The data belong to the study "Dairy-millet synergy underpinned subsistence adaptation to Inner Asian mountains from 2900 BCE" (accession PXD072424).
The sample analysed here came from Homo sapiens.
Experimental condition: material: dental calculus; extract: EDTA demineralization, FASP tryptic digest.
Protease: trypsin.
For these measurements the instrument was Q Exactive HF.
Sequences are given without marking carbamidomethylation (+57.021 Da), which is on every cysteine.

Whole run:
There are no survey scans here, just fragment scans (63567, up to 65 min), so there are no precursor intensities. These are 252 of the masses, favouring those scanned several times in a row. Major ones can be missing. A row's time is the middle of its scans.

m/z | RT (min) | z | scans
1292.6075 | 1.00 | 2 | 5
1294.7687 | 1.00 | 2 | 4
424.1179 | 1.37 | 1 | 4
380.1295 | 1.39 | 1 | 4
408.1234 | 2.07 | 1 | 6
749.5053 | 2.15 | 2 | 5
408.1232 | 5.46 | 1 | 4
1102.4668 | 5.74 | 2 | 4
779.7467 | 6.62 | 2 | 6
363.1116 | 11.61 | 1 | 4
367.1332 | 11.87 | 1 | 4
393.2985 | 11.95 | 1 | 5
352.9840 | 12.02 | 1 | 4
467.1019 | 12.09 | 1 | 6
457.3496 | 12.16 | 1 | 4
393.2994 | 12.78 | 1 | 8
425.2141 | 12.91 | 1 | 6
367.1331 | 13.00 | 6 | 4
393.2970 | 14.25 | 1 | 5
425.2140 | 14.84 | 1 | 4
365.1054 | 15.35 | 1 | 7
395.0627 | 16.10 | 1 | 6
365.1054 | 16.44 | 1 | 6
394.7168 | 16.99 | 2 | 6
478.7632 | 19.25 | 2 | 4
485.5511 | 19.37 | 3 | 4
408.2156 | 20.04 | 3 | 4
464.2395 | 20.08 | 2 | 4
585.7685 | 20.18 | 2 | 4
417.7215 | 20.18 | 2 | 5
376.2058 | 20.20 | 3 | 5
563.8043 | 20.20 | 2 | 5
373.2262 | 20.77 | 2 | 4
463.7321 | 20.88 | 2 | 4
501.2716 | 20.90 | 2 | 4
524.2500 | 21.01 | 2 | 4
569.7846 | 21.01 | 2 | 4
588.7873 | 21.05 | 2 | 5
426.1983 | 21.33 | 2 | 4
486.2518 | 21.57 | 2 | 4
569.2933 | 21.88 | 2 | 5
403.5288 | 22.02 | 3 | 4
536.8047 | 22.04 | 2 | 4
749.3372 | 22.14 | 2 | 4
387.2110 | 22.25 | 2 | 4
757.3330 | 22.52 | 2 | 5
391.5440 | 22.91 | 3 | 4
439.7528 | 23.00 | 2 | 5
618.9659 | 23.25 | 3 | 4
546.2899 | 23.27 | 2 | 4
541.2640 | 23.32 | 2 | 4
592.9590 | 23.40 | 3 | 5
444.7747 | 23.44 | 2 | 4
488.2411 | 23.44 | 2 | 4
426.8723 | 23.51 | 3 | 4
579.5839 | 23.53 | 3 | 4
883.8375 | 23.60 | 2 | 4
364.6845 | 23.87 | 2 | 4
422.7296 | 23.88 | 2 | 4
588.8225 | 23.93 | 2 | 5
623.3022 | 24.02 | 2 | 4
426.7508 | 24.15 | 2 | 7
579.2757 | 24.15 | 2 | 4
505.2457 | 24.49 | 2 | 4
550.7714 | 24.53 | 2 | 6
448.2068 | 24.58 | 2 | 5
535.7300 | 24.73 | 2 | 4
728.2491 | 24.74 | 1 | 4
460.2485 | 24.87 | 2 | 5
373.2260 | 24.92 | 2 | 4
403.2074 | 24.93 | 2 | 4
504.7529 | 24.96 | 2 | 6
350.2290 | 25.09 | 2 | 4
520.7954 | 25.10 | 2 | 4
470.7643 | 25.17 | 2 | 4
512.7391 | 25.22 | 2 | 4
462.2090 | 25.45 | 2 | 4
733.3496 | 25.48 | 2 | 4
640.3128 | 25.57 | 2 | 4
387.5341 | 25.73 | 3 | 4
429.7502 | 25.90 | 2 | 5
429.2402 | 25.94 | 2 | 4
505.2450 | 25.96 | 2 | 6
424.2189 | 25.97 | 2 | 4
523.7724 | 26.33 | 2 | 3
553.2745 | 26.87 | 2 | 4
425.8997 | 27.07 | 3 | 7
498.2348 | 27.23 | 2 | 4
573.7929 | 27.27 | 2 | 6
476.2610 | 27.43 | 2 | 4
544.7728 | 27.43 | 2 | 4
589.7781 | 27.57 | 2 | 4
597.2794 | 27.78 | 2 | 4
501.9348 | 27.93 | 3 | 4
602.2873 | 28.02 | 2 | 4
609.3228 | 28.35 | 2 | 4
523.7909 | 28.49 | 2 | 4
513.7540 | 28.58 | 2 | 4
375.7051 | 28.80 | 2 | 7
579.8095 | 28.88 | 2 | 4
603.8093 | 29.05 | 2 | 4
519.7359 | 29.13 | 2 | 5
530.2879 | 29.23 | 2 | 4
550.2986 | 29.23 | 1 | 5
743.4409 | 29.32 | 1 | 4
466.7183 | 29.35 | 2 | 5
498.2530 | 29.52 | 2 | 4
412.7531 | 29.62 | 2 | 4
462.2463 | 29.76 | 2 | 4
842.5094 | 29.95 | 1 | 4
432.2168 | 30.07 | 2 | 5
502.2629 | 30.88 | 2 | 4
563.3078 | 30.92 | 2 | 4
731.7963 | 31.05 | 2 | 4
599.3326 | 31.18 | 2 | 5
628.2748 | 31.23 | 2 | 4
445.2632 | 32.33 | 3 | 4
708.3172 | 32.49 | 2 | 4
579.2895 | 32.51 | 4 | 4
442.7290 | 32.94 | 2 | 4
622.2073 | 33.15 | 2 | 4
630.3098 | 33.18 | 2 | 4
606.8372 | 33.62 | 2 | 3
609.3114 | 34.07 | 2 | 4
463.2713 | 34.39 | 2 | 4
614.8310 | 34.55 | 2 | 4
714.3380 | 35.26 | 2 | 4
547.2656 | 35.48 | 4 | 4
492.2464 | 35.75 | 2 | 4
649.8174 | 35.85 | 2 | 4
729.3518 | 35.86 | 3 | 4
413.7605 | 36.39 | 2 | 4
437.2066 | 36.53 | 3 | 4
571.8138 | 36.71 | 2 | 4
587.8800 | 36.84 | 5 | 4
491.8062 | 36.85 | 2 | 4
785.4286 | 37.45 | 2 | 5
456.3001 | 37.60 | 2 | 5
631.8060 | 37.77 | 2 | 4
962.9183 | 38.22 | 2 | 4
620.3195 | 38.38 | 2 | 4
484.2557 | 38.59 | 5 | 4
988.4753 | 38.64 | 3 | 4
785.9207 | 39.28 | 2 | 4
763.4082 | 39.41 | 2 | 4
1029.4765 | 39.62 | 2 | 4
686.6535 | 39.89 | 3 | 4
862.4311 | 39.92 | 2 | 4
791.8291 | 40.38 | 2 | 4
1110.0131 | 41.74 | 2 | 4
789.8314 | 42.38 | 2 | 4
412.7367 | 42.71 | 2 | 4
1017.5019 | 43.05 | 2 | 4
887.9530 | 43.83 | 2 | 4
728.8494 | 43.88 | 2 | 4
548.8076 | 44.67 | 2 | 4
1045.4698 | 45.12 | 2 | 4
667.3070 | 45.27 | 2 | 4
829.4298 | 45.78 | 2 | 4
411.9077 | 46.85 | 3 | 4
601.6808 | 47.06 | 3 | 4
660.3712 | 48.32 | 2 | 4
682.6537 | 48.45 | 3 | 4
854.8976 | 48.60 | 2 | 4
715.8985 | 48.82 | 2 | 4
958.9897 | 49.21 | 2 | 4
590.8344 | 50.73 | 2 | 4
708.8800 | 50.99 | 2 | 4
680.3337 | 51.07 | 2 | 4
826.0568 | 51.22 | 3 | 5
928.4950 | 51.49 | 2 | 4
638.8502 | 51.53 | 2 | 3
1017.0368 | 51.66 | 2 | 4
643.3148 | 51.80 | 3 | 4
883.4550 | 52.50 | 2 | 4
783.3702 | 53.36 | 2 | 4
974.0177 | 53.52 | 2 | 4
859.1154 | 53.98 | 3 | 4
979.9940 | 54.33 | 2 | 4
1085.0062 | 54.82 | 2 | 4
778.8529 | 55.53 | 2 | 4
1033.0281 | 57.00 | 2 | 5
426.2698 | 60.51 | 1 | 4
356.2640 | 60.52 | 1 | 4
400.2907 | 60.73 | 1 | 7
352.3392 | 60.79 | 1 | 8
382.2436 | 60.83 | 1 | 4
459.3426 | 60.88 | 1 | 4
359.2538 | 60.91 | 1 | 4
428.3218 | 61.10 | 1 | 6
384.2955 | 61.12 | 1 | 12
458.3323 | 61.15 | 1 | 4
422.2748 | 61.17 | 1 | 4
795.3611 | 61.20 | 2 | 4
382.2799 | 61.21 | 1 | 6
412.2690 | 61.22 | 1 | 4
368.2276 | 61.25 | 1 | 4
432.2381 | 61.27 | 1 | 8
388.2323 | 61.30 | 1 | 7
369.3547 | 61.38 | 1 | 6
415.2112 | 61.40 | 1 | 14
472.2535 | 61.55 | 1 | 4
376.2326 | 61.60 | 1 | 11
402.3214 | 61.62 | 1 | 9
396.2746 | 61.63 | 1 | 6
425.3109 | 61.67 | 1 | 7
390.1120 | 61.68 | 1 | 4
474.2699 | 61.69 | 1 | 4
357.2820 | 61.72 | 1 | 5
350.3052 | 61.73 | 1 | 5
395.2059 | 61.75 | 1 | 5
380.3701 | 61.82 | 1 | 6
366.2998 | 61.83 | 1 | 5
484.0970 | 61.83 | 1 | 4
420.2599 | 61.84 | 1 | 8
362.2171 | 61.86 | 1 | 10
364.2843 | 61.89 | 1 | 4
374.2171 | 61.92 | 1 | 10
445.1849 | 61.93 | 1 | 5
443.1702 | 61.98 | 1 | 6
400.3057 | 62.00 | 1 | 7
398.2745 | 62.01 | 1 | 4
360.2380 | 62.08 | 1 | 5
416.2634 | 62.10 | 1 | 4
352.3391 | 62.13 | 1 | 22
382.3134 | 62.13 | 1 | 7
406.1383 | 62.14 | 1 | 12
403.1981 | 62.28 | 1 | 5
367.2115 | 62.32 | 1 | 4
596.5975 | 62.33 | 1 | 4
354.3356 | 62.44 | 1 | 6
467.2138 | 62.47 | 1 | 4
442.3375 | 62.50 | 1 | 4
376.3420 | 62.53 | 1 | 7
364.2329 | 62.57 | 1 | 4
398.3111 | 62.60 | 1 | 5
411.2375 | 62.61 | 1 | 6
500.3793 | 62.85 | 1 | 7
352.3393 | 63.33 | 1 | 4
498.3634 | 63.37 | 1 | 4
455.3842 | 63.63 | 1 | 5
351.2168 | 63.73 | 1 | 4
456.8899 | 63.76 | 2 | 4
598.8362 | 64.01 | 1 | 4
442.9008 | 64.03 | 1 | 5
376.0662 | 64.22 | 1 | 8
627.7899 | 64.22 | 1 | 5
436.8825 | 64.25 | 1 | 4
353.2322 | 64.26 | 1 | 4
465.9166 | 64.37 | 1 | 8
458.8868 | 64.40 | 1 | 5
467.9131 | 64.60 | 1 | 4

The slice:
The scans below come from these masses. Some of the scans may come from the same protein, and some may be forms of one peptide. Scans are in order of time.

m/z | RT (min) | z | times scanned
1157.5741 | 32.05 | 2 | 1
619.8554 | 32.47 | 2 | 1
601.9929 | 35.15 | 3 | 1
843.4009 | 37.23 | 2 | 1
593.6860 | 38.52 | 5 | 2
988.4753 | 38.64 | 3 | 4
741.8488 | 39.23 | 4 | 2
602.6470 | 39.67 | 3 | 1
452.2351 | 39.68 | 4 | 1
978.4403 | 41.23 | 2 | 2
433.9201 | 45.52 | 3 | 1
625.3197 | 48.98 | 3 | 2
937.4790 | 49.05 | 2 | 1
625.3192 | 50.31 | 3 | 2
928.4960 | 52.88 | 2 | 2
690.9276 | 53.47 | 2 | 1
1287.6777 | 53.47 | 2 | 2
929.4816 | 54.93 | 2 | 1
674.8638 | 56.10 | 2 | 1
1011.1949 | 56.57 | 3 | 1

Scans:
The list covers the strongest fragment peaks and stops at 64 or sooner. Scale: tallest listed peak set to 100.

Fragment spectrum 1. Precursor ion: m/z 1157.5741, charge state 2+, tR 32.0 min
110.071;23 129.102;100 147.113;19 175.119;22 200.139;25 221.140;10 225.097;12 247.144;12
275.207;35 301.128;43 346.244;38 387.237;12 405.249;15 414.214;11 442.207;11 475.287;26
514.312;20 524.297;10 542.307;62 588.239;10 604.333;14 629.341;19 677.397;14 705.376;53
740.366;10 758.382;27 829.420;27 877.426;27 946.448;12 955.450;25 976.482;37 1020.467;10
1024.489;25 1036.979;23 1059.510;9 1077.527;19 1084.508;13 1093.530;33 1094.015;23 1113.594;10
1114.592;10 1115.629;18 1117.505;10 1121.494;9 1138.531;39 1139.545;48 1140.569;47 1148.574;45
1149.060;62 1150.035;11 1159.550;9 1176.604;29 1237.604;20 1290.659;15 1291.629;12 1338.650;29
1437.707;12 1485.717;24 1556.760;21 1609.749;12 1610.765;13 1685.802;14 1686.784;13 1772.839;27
Potential peptides: {"KLYHSEAFTVNFGDTEEAKK": "99%"}
From: Alpha-1-antitrypsin (SERPINA1, P01009)
Identified fragments:
* 110.071 = imm. H
* 129.102 = y1-18
* 147.113 = y1
* 200.139 = AK internal
* 225.097 = HS internal
* 275.207 = y2
* 301.128 = YH internal
* 346.244 = y3
* 387.237 = b3-18
* 405.249 = b3
* 414.214 = LYH internal
* 475.287 = y4
* 514.312 = a4
* 524.297 = b4-18
* 542.307 = b4
* 604.333 = y5
* 629.341 = b5
* 705.376 = y6
* 740.366 = b6-18
* 758.382 = b6
* 829.420 = b7
* 877.426 = y8
* 946.448 = y17-18^2
* 955.450 = y17^2
* 976.482 = b8
* 1020.467 = b18^2
* 1024.489 = y9
* 1036.979 = y18^2
* 1059.510 = b9-18
* 1077.527 = b9
* 1084.508 = b19^2
* 1093.530 = y19^2
* 1121.494 = y10-17
* 1138.531 = y10
* 1148.574 = p-18^2
* 1149.060 = p-17^2
* 1176.604 = b10
* 1237.604 = y11
* 1290.659 = b11
* 1338.650 = y12
* 1437.707 = b12
* 1485.717 = y13
* 1556.760 = y14
* 1609.749 = b14
* 1610.765 = b14 13C
* 1685.802 = y15
* 1772.839 = y16

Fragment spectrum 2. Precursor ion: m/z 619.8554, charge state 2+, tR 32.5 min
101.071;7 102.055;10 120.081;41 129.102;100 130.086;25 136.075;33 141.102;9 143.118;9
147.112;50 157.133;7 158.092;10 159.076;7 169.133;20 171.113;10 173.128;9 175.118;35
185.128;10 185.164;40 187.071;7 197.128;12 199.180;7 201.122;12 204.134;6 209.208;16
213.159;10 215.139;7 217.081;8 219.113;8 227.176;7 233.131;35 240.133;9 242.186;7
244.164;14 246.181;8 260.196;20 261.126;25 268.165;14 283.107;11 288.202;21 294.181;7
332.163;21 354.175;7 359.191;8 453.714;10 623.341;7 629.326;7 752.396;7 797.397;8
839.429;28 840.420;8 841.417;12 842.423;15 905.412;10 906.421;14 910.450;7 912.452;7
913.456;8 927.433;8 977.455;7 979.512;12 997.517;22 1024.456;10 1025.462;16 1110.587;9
Potential peptides: {"KLSITGTYDLK": "99%"}
From: Alpha-1-antitrypsin (SERPINA1, P01009)
Identified fragments:
* 129.102 = y1-18
* 130.086 = y1-17
* 136.075 = imm. Y
* 147.112 = y1
* 242.186 = b2
* 260.196 = y2
* 797.397 = y7
* 979.512 = b9
* 997.517 = y9
* 1110.587 = y10

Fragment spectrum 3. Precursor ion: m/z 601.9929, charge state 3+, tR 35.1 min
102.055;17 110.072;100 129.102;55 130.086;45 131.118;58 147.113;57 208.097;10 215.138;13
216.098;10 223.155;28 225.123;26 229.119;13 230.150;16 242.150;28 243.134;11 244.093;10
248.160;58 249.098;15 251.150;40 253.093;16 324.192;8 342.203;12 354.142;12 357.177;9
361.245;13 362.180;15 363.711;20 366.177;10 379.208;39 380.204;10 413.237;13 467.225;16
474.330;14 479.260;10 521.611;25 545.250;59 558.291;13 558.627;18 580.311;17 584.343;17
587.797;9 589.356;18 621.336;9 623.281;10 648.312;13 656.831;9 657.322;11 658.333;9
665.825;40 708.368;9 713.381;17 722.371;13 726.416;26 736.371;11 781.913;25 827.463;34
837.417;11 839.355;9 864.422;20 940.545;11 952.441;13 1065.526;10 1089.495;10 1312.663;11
Potential peptides: {"LQHLENELTHDIITK": "99%"}
From: Alpha-1-antitrypsin (SERPINA1, P01009)
Identified fragments:
* 102.055 = imm. E
* 110.072 = imm. H
* 129.102 = y1-18
* 130.086 = y1-17
* 147.113 = y1
* 215.138 = LT internal
* 216.098 = EN-28 internal
* 223.155 = HL-28 internal
* 225.123 = b2-17
* 229.119 = DI internal
* 230.150 = y2-18
* 242.150 = b2
* 243.134 = LE internal
* 244.093 = EN internal
* 248.160 = y2
* 251.150 = HL internal
* 253.093 = HD internal
* 342.203 = DII internal
* 354.142 = THD internal
* 357.177 = LEN internal
* 361.245 = y3
* 362.180 = b3-17
* 363.711 = y6^2
* 366.177 = HDI internal
* 379.208 = b3
* 467.225 = LTHD internal
* 474.330 = y4
* 479.260 = HDII internal
* 521.611 = y13^3
* 589.356 = y5
* 621.336 = b5
* 665.825 = b11^2
* 713.381 = y12^2
* 722.371 = b12^2
* 726.416 = y6
* 781.913 = y13^2
* 827.463 = y7
* 864.422 = b7
* 940.545 = y8
* 1312.663 = y11

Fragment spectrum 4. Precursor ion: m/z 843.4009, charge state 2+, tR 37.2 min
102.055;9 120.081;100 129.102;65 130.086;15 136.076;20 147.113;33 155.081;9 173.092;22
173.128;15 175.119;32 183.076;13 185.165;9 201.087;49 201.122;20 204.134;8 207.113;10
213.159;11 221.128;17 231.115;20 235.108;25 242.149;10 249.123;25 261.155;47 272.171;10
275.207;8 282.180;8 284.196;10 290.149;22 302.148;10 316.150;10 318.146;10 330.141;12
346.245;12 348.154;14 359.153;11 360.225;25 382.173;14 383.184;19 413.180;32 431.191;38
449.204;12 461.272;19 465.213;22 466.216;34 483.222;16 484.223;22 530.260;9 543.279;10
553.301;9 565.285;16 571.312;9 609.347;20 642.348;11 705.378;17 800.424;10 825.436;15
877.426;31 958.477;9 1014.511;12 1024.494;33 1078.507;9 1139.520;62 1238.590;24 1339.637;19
Relative to scan 1, this peptide measures about 628.35 Da lighter. Recurring here: that scan's y1, y2, y3, y6, y8 and y9.
Potential peptides: {"EAFTVNFGDTEEAKK": "99%"}
From: Alpha-1-antitrypsin (SERPINA1, P01009)
Identified fragments:
* 102.055 = a1
* 120.081 = imm. F
* 129.102 = y1-18
* 130.086 = y1-17
* 147.113 = y1
* 173.092 = a2
* 183.076 = b2-18
* 201.087 = b2
* 275.207 = y2
* 330.141 = b3-18
* 346.245 = y3
* 348.154 = b3
* 431.191 = b4-18
* 449.204 = b4
* 530.260 = b5-18
* 705.378 = y6
* 877.426 = y8
* 1024.494 = y9

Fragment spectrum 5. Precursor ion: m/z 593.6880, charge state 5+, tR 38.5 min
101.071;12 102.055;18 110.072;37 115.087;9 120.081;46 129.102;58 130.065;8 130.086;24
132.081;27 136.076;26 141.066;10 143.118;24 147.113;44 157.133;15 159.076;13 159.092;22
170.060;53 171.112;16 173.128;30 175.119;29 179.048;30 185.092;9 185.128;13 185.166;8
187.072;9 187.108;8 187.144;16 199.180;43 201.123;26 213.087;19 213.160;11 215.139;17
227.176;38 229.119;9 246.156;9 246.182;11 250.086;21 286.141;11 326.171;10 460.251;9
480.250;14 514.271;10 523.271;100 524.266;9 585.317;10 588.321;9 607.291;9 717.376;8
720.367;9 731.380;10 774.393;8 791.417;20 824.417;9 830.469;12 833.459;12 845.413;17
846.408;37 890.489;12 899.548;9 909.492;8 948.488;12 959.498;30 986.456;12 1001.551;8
Potential peptides: {"WERPFEVKDTEEEDFHVDQ(+0.98)VTTVK": "55%"}
From: Alpha-1-antitrypsin (SERPINA1, P01009), if the peptide is right
Identified fragments:
* 102.055 = imm. E
* 110.072 = imm. H
* 120.081 = imm. F
* 129.102 = y1-18
* 130.086 = y1-17
* 147.113 = y1
* 159.092 = imm. W
* 246.182 = y2
* 514.271 = y9^2
* 774.393 = y7-17
* 791.417 = y7
* 890.489 = y8

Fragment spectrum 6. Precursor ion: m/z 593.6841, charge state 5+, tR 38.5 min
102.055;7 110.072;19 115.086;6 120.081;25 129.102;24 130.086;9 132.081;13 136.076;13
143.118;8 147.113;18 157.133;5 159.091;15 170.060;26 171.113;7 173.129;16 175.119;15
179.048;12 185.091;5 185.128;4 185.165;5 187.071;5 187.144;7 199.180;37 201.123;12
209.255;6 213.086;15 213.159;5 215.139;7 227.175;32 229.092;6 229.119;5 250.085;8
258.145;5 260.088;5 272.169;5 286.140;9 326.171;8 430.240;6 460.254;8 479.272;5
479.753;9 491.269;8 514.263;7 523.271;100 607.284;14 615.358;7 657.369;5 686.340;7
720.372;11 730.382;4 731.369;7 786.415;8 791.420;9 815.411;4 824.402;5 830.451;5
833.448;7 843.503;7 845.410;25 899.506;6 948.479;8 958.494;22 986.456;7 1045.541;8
Potential peptides: {"WERPFEVKDTEEEDFHVDQ(+0.98)VTTVK": "45%", "WERPFEVKDTEEEDFHVDQVTTVK with an M+1 precursor": "5%"}
Either deamidation, or the instrument picked a heavier isotope.
From: Alpha-1-antitrypsin (SERPINA1, P01009), if the peptide is right
Identified fragments (first sequence):
* 102.055 = imm. E
* 110.072 = imm. H
* 120.081 = imm. F
* 129.102 = y1-18
* 130.086 = y1-17
* 147.113 = y1
* 159.091 = imm. W
* 791.420 = y7
* 845.410 = b6

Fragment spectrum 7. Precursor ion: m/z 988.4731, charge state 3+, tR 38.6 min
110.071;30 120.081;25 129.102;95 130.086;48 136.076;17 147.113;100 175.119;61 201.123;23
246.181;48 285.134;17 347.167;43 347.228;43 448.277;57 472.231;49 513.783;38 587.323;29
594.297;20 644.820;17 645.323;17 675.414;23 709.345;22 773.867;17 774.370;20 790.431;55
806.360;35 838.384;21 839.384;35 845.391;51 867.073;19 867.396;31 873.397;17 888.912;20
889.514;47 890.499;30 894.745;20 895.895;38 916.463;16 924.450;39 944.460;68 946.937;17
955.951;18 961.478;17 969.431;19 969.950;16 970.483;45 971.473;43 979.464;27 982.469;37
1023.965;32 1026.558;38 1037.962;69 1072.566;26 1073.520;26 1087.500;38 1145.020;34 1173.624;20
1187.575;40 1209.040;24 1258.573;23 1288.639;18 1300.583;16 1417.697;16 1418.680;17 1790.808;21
Potential peptides: {"WERPFEVKDTEEEDFHVDQVTTVK": "99%"}
From: Alpha-1-antitrypsin (SERPINA1, P01009)
Identified fragments:
* 110.071 = imm. H
* 120.081 = imm. F
* 129.102 = y1-18
* 130.086 = y1-17
* 147.113 = y1
* 201.123 = VT internal
* 246.181 = y2
* 285.134 = FH internal
* 347.228 = y3
* 448.277 = y4
* 472.231 = b3
* 513.783 = y9^2
* 587.323 = y10^2
* 594.297 = b9^2
* 644.820 = b10^2
* 645.323 = b10^2 13C
* 675.414 = y6
* 709.345 = b11^2
* 773.867 = b12^2
* 774.370 = b12^2 13C
* 790.431 = y7
* 838.384 = b13^2
* 845.391 = b6
* 888.912 = y15^2
* 889.514 = y8
* 895.895 = b14^2
* 916.463 = a7
* 944.460 = b7
* 969.431 = b15^2
* 982.469 = p-18^3
* 1026.558 = y9
* 1037.962 = b16^2
* 1072.566 = b8
* 1087.500 = b17^2
* 1145.020 = b18^2
* 1173.624 = y10
* 1187.575 = b9
* 1209.040 = b19^2
* 1258.573 = b20^2
* 1288.639 = b10
* 1300.583 = b21-17^2
* 1417.697 = b11
* 1790.808 = b14

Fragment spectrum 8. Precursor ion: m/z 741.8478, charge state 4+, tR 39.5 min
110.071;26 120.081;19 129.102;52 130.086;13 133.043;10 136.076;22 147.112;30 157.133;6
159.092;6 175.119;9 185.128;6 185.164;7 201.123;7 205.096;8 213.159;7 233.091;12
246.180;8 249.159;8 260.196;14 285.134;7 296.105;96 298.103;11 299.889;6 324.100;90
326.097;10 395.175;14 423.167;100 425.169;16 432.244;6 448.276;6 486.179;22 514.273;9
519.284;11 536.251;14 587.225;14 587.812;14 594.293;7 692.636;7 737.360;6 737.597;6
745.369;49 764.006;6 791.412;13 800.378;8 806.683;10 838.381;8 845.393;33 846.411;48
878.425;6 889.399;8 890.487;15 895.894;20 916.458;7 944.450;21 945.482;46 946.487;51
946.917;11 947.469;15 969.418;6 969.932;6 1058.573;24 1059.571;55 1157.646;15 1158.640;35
Compared with scan 7, the neutral mass is about 0.96 Da heavier. The peaks in common include scan 7's b7, b9^2, b13^2, b14^2, b15^2, y1, y2 and y4. Shifted by that mass, divided by the ion's charge: scan 7's y7 to 791.412, y8 to 890.487, y9^2 to 514.273, y10^2 to 587.812, y15^2 to 889.399.
Potential peptides: {"WERPFEVKDTEEEDFHVDQ(+0.98)VTTVK": "95%"}
From: Alpha-1-antitrypsin (SERPINA1, P01009)
Identified fragments:
* 110.071 = imm. H
* 120.081 = imm. F
* 129.102 = y1-18
* 130.086 = y1-17
* 147.112 = y1
* 159.092 = imm. W
* 246.180 = y2
* 448.276 = y4
* 514.273 = y9^2
* 587.812 = y10^2
* 594.293 = b9^2
* 737.597 = p-17^4
* 791.412 = y7
* 806.683 = b19^3
* 838.381 = b13^2
* 845.393 = b6
* 889.399 = y15^2
* 890.487 = y8
* 895.894 = b14^2
* 916.458 = a7
* 944.450 = b7
* 946.917 = y16^2
* 969.418 = b15^2

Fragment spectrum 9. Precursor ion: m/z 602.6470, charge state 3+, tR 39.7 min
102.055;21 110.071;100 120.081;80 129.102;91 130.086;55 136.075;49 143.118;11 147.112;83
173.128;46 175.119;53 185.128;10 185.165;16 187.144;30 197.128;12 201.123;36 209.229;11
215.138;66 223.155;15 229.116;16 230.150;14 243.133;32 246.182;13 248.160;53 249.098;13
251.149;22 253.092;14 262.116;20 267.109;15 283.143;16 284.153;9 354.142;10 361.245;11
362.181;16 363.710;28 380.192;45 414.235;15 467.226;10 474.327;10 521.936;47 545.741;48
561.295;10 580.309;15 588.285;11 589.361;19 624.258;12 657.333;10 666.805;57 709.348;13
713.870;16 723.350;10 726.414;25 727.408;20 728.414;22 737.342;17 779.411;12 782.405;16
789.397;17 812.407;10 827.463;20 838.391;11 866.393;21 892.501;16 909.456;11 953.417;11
Compared with scan 3, this peptide measures about 1.96 Da heavier. The peaks in common include that scan's y1, y2, y3, y4, y5, y6, y6^2 and y7. Shifted by that mass, divided by the ion's charge: scan 3's b7 to 866.393, b11^2 to 666.805, b12^2 to 723.350.
Potential peptides: {"LQ(+0.98)HLEN(+0.98)ELTHDIITK": "98%"}
From: Alpha-1-antitrypsin (SERPINA1, P01009)
Identified fragments:
* 102.055 = imm. E
* 110.071 = imm. H
* 129.102 = y1-18
* 130.086 = y1-17
* 147.112 = y1
* 201.123 = DI-28 internal
* 215.138 = a2
* 223.155 = HL-28 internal
* 229.116 = DI internal
* 230.150 = y2-18
* 243.133 = b2
* 248.160 = y2
* 251.149 = HL internal
* 253.092 = HD internal
* 267.109 = Q(+0.98)H internal
* 354.142 = THD internal
* 361.245 = y3
* 362.181 = b3-18
* 363.710 = y6^2
* 380.192 = b3
* 414.235 = y7^2
* 467.226 = LTHD internal
* 474.327 = y4
* 521.936 = y13^3
* 589.361 = y5
* 657.333 = y11^2
* 666.805 = b11^2
* 709.348 = a6
* 713.870 = y12^2
* 723.350 = b12^2
* 726.414 = y6
* 737.342 = b6
* 782.405 = y13^2
* 827.463 = y7
* 838.391 = a7
* 866.393 = b7

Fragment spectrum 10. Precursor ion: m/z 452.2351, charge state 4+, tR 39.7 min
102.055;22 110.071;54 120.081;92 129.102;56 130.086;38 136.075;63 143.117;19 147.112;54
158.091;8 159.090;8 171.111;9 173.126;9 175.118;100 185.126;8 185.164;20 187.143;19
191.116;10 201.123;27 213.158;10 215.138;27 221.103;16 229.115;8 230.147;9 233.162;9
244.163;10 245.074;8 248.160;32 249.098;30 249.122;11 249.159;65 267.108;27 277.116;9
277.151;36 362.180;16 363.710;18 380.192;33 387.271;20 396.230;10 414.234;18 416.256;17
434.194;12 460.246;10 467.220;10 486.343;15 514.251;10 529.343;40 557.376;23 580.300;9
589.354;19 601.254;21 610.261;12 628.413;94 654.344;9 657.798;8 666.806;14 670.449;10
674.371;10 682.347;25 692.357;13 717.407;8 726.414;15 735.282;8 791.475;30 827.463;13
Same neutral mass as scan 9, in a different charge state and at about the same time. Shared peaks include scan 9's b11^2, y1, y2, y5, y6, y6^2, y7 and y7^2.
Potential peptides: {"LQ(+0.98)HLEN(+0.98)ELTHDIITK": "95%"}
From: Alpha-1-antitrypsin (SERPINA1, P01009)
Identified fragments:
* 102.055 = imm. E
* 110.071 = imm. H
* 129.102 = y1-18
* 130.086 = y1-17
* 147.112 = y1
* 215.138 = a2
* 230.147 = y2-18
* 248.160 = y2
* 362.180 = b3-18
* 363.710 = y6^2
* 380.192 = b3
* 414.234 = y7^2
* 467.220 = LTHD internal
* 589.354 = y5
* 657.798 = b11-18^2
* 666.806 = b11^2
* 726.414 = y6
* 827.463 = y7

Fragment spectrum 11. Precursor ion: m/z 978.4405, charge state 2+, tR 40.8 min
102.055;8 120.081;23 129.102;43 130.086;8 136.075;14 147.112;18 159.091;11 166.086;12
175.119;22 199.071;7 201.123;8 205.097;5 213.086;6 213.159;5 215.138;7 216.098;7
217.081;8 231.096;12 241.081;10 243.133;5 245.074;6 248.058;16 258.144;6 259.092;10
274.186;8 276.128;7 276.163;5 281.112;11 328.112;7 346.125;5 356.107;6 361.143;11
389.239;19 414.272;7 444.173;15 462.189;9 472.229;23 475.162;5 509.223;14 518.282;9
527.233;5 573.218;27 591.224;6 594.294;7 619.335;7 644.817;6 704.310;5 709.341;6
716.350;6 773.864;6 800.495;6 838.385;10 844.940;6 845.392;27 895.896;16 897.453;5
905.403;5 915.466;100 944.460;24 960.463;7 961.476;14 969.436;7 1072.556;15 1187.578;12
Compared with scan 7, the neutral mass is about 1007.53 Da lighter. Shared peaks include scan 7's b8, b9, b9^2, b10^2, b11^2, b12^2, b13^2 and b14^2.
Potential peptides: {"WERPFEVKDTEEEDF": "99%"}
From: Alpha-1-antitrypsin (SERPINA1, P01009)
Identified fragments:
* 102.055 = imm. E
* 120.081 = imm. F
* 159.091 = imm. W
* 166.086 = y1
* 281.112 = y2
* 328.112 = DTE-18 internal
* 346.125 = DTE internal
* 472.229 = b3
* 475.162 = DTEE internal
* 594.294 = b9^2
* 644.817 = b10^2
* 709.341 = b11^2
* 716.350 = b5
* 773.864 = b12^2
* 838.385 = b13^2
* 845.392 = b6
* 895.896 = b14^2
* 944.460 = b7
* 969.436 = p-18^2
* 1072.556 = b8
* 1187.578 = b9

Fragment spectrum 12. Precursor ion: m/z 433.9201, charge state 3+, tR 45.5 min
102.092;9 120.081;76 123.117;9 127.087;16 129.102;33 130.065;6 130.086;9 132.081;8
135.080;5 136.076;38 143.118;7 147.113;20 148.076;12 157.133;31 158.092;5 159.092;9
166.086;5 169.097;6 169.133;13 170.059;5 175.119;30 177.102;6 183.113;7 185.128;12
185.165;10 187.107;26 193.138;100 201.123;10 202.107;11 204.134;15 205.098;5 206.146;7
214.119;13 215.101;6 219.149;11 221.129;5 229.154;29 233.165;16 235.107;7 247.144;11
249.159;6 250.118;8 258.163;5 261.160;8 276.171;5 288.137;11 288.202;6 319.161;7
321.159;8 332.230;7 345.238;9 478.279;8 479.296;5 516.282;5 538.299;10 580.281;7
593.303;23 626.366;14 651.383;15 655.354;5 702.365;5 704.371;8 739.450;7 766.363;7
Potential peptides: {"ALVNYIFFKGK": "99%"}
From: Alpha-1-antitrypsin (SERPINA1, P01009)
Identified fragments:
* 120.081 = imm. F
* 129.102 = y1-18
* 130.086 = y1-17
* 136.076 = imm. Y
* 147.113 = y1
* 157.133 = a2
* 185.128 = b2
* 187.107 = y2-17
* 204.134 = y2
* 332.230 = y3
* 479.296 = y4
* 626.366 = y5
* 739.450 = y6

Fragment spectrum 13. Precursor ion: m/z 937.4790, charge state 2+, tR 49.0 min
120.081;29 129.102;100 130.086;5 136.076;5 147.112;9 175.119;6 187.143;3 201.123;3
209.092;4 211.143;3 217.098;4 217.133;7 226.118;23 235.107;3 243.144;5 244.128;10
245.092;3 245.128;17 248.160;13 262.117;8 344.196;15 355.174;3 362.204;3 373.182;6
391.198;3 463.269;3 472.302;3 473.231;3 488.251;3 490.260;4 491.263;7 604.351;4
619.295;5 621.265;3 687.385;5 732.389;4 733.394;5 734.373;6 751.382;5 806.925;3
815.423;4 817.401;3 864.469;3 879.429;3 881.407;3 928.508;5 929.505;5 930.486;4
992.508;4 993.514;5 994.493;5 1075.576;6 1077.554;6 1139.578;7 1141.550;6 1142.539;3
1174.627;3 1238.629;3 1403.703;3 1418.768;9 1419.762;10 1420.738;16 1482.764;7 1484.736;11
Potential peptides: {"FNKPFVFLM(+15.99)IEQ(+0.98)N(+0.98)TK": "90%"}
From: Alpha-1-antitrypsin (SERPINA1, P01009)
Identified fragments:
* 120.081 = imm. F
* 129.102 = y1-18
* 130.086 = y1-17
* 147.112 = y1
* 245.092 = b2-17
* 248.160 = y2
* 262.117 = b2
* 344.196 = PFV internal
* 373.182 = b3-17
* 491.263 = PFVF internal
* 604.351 = PFVFL internal
* 621.265 = y5
* 733.394 = b6
* 751.382 = PFVFLM(+15.99) internal
* 806.925 = y13^2
* 881.407 = y7
* 994.493 = y8
* 1141.550 = y9
* 1420.738 = y12-64
* 1484.736 = y12

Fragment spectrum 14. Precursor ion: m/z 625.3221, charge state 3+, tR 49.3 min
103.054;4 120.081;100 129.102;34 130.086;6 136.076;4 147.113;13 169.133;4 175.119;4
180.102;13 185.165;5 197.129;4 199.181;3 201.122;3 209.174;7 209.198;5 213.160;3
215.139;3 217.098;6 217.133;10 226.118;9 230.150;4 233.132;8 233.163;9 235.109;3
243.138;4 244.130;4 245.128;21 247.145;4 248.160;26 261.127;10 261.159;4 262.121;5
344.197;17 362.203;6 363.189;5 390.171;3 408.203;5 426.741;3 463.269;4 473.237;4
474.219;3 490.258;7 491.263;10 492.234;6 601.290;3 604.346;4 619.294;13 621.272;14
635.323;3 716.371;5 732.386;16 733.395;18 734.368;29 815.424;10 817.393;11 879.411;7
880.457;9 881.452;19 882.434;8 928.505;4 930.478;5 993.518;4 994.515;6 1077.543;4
Same neutral mass as scan 13, in a different charge state and at about the same time. Shared peaks include scan 13's b2, b6, y1, y2 and y5.
Potential peptides: {"FNKPFVFLM(+15.99)IEQ(+0.98)N(+0.98)TK": "95%"}
From: Alpha-1-antitrypsin (SERPINA1, P01009)
Identified fragments:
* 120.081 = imm. F
* 129.102 = y1-18
* 130.086 = y1-17
* 147.113 = y1
* 230.150 = y2-18
* 248.160 = y2
* 262.121 = b2
* 344.197 = PFV internal
* 363.189 = y3
* 390.171 = M(+15.99)IE internal
* 474.219 = y4-18
* 491.263 = PFVF internal
* 492.234 = y4
* 604.346 = PFVFL internal
* 621.272 = y5
* 716.371 = b6-17
* 733.395 = b6
* 734.368 = y6
* 817.393 = y7-64
* 880.457 = b7
* 930.478 = y8-64
* 1077.543 = y9-64

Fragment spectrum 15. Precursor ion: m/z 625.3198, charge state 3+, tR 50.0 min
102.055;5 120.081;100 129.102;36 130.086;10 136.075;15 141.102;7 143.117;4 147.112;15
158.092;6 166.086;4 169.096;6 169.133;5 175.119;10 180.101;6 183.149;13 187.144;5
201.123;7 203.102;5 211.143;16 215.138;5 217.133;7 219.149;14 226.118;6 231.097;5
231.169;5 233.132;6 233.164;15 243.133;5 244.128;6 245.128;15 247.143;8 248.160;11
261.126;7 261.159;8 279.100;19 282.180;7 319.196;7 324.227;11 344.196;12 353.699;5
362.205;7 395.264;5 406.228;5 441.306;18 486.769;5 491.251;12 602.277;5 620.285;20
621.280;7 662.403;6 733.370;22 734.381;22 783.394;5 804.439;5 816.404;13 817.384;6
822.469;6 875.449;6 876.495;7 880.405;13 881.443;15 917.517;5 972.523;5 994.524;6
Potential peptides: {"FN(+0.98)KPFVFLM(+15.99)IEQ(+0.98)NTK": "85%", "FN(+0.98)KPFVFLM(+15.99)IEQN(+0.98)TK": "10%"}
The fragments leave the site open.
From: Alpha-1-antitrypsin (SERPINA1, P01009)
Identified fragments (first sequence):
* 102.055 = imm. E
* 120.081 = imm. F
* 129.102 = y1-18
* 130.086 = y1-17
* 147.112 = y1
* 248.160 = y2
* 344.196 = y3-18
* 362.205 = y3
* 491.251 = y4
* 602.277 = y5-18
* 620.285 = y5
* 733.370 = y6
* 734.381 = b6
* 816.404 = y7-64
* 880.405 = y7
* 881.443 = b7
* 994.524 = b8

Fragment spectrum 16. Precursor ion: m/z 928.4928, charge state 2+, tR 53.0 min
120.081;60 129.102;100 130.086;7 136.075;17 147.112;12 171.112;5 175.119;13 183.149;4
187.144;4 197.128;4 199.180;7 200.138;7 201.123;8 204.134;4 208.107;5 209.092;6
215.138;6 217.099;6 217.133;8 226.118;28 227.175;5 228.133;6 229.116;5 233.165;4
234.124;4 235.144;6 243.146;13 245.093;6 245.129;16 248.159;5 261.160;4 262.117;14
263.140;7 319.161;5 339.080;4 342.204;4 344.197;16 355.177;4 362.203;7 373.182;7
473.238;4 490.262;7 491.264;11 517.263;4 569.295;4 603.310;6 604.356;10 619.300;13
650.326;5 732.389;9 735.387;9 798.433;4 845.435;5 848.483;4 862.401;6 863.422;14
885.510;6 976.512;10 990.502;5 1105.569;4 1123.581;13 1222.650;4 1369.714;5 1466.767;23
Against scan 15, this peptide measures about 17.97 Da lighter. The peaks in common include scan 15's y1, y2 and y3.
Potential peptides: {"FNKPFVFLMIEQNTK": "99%"}
From: Alpha-1-antitrypsin (SERPINA1, P01009)
Identified fragments:
* 120.081 = imm. F
* 129.102 = y1-18
* 130.086 = y1-17
* 147.112 = y1
* 234.124 = a2
* 245.093 = b2-17
* 248.159 = y2
* 262.117 = b2
* 344.197 = y3-18
* 362.203 = y3
* 373.182 = b3-17
* 473.238 = y4-17
* 490.262 = y4
* 491.264 = PFVF internal
* 603.310 = y10-17^2
* 619.300 = y5
* 732.389 = y6
* 735.387 = PFVFLM internal
* 863.422 = y7
* 976.512 = y8
* 1105.569 = y9-18
* 1123.581 = y9
* 1222.650 = y10
* 1369.714 = y11
* 1466.767 = y12

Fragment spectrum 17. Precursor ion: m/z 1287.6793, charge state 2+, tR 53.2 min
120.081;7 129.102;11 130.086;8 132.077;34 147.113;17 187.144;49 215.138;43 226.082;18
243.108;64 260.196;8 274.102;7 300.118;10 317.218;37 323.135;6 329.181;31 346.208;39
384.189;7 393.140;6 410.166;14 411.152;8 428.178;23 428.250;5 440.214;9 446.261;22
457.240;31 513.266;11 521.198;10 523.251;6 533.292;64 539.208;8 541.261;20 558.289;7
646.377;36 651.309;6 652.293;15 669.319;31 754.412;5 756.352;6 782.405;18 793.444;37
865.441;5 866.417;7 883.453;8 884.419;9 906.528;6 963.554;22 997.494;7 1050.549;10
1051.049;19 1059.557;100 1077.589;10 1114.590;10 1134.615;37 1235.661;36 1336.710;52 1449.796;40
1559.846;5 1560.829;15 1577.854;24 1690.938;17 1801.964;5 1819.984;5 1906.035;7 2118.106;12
Potential peptides: {"TLNQPDSQLQLTTGNGLFLSEGLK": "99%"}
From: Alpha-1-antitrypsin (SERPINA1, P01009)
Identified fragments:
* 120.081 = imm. F
* 129.102 = y1-18
* 130.086 = y1-17
* 147.113 = y1
* 187.144 = a2
* 215.138 = b2
* 243.108 = NQ internal
* 260.196 = y2
* 274.102 = SEG internal
* 300.118 = PDS internal
* 317.218 = y3
* 329.181 = b3
* 428.178 = QPDS internal
* 428.250 = y4-18
* 440.214 = b4-17
* 446.261 = y4
* 457.240 = b4
* 533.292 = y5
* 541.261 = PDSQL internal
* 646.377 = y6
* 651.309 = b6-18
* 652.293 = b6-17
* 669.319 = b6
* 756.352 = b7
* 793.444 = y7
* 906.528 = y8
* 963.554 = y9
* 997.494 = b9
* 1050.549 = y20-18^2
* 1051.049 = y20-17^2
* 1059.557 = y20^2
* 1077.589 = y10
* 1114.590 = y21-18^2
* 1134.615 = y11
* 1235.661 = y12
* 1336.710 = y13
* 1449.796 = y14
* 1559.846 = y15-18
* 1560.829 = y15-17
* 1577.854 = y15
* 1690.938 = y16
* 1801.964 = y17-17
* 1906.035 = y18
* 2118.106 = y20

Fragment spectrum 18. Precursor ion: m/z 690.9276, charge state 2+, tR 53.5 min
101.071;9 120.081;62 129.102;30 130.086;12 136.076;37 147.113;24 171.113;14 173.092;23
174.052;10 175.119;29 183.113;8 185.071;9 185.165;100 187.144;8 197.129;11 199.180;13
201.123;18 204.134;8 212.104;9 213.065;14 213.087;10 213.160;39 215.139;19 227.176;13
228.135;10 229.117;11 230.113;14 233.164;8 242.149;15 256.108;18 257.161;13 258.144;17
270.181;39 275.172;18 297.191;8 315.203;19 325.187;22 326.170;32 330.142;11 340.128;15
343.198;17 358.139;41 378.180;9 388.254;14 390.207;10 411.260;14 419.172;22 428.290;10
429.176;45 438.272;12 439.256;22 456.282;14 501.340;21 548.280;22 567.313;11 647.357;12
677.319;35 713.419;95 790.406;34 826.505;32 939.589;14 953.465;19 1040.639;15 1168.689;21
Potential peptides: {"VLGATLLPDLIQK": "99%"}
From: Puromycin-sensitive aminopeptidase (NPEPPS, P55786)
Identified fragments:
* 101.071 = imm. Q
* 129.102 = y1-18
* 130.086 = y1-17
* 147.113 = y1
* 185.165 = a2
* 212.104 = GAT-18 internal
* 213.160 = b2
* 230.113 = GAT internal
* 242.149 = LGA internal
* 257.161 = y2-18
* 258.144 = y2-17
* 270.181 = b3
* 275.172 = y2
* 326.170 = LPD internal
* 343.198 = LGAT internal
* 388.254 = y3
* 439.256 = LLPD internal
* 501.340 = y4
* 567.313 = PDLIQ internal
* 713.419 = y6
* 826.505 = y7
* 939.589 = y8
* 1040.639 = y9
* 1168.689 = y11

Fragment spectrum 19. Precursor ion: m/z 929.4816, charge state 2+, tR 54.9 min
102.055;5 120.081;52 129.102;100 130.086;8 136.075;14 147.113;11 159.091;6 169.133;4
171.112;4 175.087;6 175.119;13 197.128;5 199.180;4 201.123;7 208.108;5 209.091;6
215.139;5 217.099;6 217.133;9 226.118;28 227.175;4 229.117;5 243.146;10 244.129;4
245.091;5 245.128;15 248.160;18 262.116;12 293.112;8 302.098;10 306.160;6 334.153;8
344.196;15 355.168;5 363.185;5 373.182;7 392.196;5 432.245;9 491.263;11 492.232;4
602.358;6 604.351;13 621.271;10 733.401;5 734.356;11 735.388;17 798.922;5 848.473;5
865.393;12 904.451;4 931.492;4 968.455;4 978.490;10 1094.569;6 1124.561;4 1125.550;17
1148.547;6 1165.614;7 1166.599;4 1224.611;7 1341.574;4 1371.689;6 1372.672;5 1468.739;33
Relative to scan 16, the neutral mass is about 1.98 Da heavier. The peaks in common include scan 16's b2, y1 and y2. Shifted by that mass: scan 16's y4 to 492.232, y5 to 621.271, y6 to 734.356, y7 to 865.393, y8 to 978.490.
Potential peptides: {"FNKPFVFLMIEQ(+0.98)N(+0.98)TK": "99%"}
From: Alpha-1-antitrypsin (SERPINA1, P01009)
Identified fragments:
* 102.055 = imm. E
* 120.081 = imm. F
* 129.102 = y1-18
* 130.086 = y1-17
* 147.113 = y1
* 245.091 = b2-17
* 248.160 = y2
* 262.116 = b2
* 344.196 = PFV internal
* 363.185 = y3
* 373.182 = b3-17
* 491.263 = PFVF internal
* 492.232 = y4
* 604.351 = PFVFL internal
* 621.271 = y5
* 733.401 = b6
* 734.356 = y6
* 735.388 = PFVFLM internal
* 798.922 = y13^2
* 865.393 = y7
* 978.490 = y8
* 1125.550 = y9
* 1224.611 = y10
* 1371.689 = y11
* 1468.739 = y12

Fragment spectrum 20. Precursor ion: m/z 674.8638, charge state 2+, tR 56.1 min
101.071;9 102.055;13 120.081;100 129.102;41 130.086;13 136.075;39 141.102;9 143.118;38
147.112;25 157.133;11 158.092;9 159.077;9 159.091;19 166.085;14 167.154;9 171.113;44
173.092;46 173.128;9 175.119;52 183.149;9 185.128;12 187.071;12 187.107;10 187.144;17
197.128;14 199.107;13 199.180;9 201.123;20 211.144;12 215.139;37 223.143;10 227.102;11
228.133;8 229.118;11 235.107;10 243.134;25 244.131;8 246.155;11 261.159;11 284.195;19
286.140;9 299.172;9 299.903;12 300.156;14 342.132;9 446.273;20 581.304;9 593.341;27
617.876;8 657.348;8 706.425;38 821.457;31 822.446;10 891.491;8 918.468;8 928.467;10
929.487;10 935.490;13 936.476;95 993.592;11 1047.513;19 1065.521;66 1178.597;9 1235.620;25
Potential peptides: {"LGLQ(+0.98)N(+0.98)DLFSLAR": "99%"}
From: Puromycin-sensitive aminopeptidase (NPEPPS, P55786)
Identified fragments:
* 120.081 = imm. F
* 143.118 = a2
* 157.133 = LA-28 internal
* 158.092 = y1-17
* 171.113 = b2
* 173.128 = SL-28 internal
* 175.119 = y1
* 185.128 = LA internal
* 201.123 = SL internal
* 215.139 = LQ(+0.98)-28 internal
* 229.118 = DL internal
* 235.107 = FS internal
* 243.134 = LQ(+0.98) internal
* 246.155 = y2
* 261.159 = LF internal
* 284.195 = b3
* 300.156 = GLQ(+0.98) internal
* 446.273 = y4
* 593.341 = y5
* 706.425 = y6
* 821.457 = y7
* 918.468 = y8-18
* 936.476 = y8
* 1047.513 = y9-18
* 1065.521 = y9
* 1178.597 = y10
* 1235.620 = y11

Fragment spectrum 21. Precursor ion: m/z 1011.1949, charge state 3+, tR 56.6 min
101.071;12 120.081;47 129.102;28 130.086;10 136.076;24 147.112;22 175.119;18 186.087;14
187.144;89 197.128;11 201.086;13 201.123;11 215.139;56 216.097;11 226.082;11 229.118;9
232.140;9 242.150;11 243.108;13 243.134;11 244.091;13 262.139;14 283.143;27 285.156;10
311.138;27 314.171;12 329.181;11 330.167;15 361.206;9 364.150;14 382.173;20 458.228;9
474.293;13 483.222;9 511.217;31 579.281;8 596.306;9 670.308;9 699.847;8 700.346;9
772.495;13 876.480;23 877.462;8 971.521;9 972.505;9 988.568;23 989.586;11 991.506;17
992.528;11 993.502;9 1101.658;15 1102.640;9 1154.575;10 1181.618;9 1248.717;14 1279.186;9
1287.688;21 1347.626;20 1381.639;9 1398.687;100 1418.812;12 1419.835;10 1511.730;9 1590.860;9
Potential peptides: {"TLN(+0.98)QPDSQLQLTTGN(+0.98)GLFLSEGLKLVDK": "70%", "TLNQ(+0.98)PDSQLQLTTGN(+0.98)GLFLSEGLKLVDK": "20%"}
The fragments leave the site open.
From: Alpha-1-antitrypsin (SERPINA1, P01009)
Identified fragments (first sequence):
* 101.071 = imm. Q
* 120.081 = imm. F
* 129.102 = y1-18
* 130.086 = y1-17
* 147.112 = y1
* 187.144 = a2
* 197.128 = b2-18
* 215.139 = b2
* 262.139 = y2
* 329.181 = SQL internal
* 330.167 = b3
* 361.206 = y3
* 458.228 = b4
* 474.293 = y4
* 670.308 = b6
* 772.495 = y7
* 988.568 = y9
* 1101.658 = y10
* 1248.717 = y11
* 1279.186 = y24-17^2
* 1287.688 = y24^2
* 1418.812 = y13
* 1590.860 = y15

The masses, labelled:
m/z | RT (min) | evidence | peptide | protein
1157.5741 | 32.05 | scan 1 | KLYHSEAFTVNFGDTEEAKK | SERPINA1
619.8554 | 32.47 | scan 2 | KLSITGTYDLK | SERPINA1
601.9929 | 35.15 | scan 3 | LQHLENELTHDIITK | SERPINA1
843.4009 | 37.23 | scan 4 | EAFTVNFGDTEEAKK | SERPINA1
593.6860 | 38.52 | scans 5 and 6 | WERPFEVKDTEEEDFHVDQ(+0.98)VTTVK (uncertain) | SERPINA1, if the peptide is right
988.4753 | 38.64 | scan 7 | WERPFEVKDTEEEDFHVDQVTTVK | SERPINA1
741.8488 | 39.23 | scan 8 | WERPFEVKDTEEEDFHVDQ(+0.98)VTTVK | SERPINA1
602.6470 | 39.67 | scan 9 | LQ(+0.98)HLEN(+0.98)ELTHDIITK | SERPINA1
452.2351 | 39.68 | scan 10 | LQ(+0.98)HLEN(+0.98)ELTHDIITK | SERPINA1
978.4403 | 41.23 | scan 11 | WERPFEVKDTEEEDF | SERPINA1
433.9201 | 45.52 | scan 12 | ALVNYIFFKGK | SERPINA1
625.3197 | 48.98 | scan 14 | FNKPFVFLM(+15.99)IEQ(+0.98)N(+0.98)TK | SERPINA1
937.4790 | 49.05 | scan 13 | FNKPFVFLM(+15.99)IEQ(+0.98)N(+0.98)TK | SERPINA1
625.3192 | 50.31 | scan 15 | FN(+0.98)KPFVFLM(+15.99)IEQ(+0.98)NTK (site uncertain) | SERPINA1
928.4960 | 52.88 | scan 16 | FNKPFVFLMIEQNTK | SERPINA1
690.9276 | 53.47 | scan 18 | VLGATLLPDLIQK | NPEPPS
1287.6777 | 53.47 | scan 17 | TLNQPDSQLQLTTGNGLFLSEGLK | SERPINA1
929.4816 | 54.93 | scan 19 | FNKPFVFLMIEQ(+0.98)N(+0.98)TK | SERPINA1
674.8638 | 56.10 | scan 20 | LGLQ(+0.98)N(+0.98)DLFSLAR | NPEPPS
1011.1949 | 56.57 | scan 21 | TLN(+0.98)QPDSQLQLTTGN(+0.98)GLFLSEGLKLVDK (site uncertain) | SERPINA1

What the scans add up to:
- Scans 1, 2, 3, 4, 7, 8, 9, 10, 11, 12, 13, 14, 15, 16, 17, 19 and 21: 10 peptides of Alpha-1-antitrypsin (SERPINA1, P01009). These scans cover residues 126-153, 160-179, 207-241, 284-298, 314-324 and 390-404 of its 418 residues. Scans 5 and 6 may belong here too.
- Scans 18 and 20: 2 peptides of Puromycin-sensitive aminopeptidase (NPEPPS, P55786). These scans cover residues 616-627 and 782-794 of its 919 residues.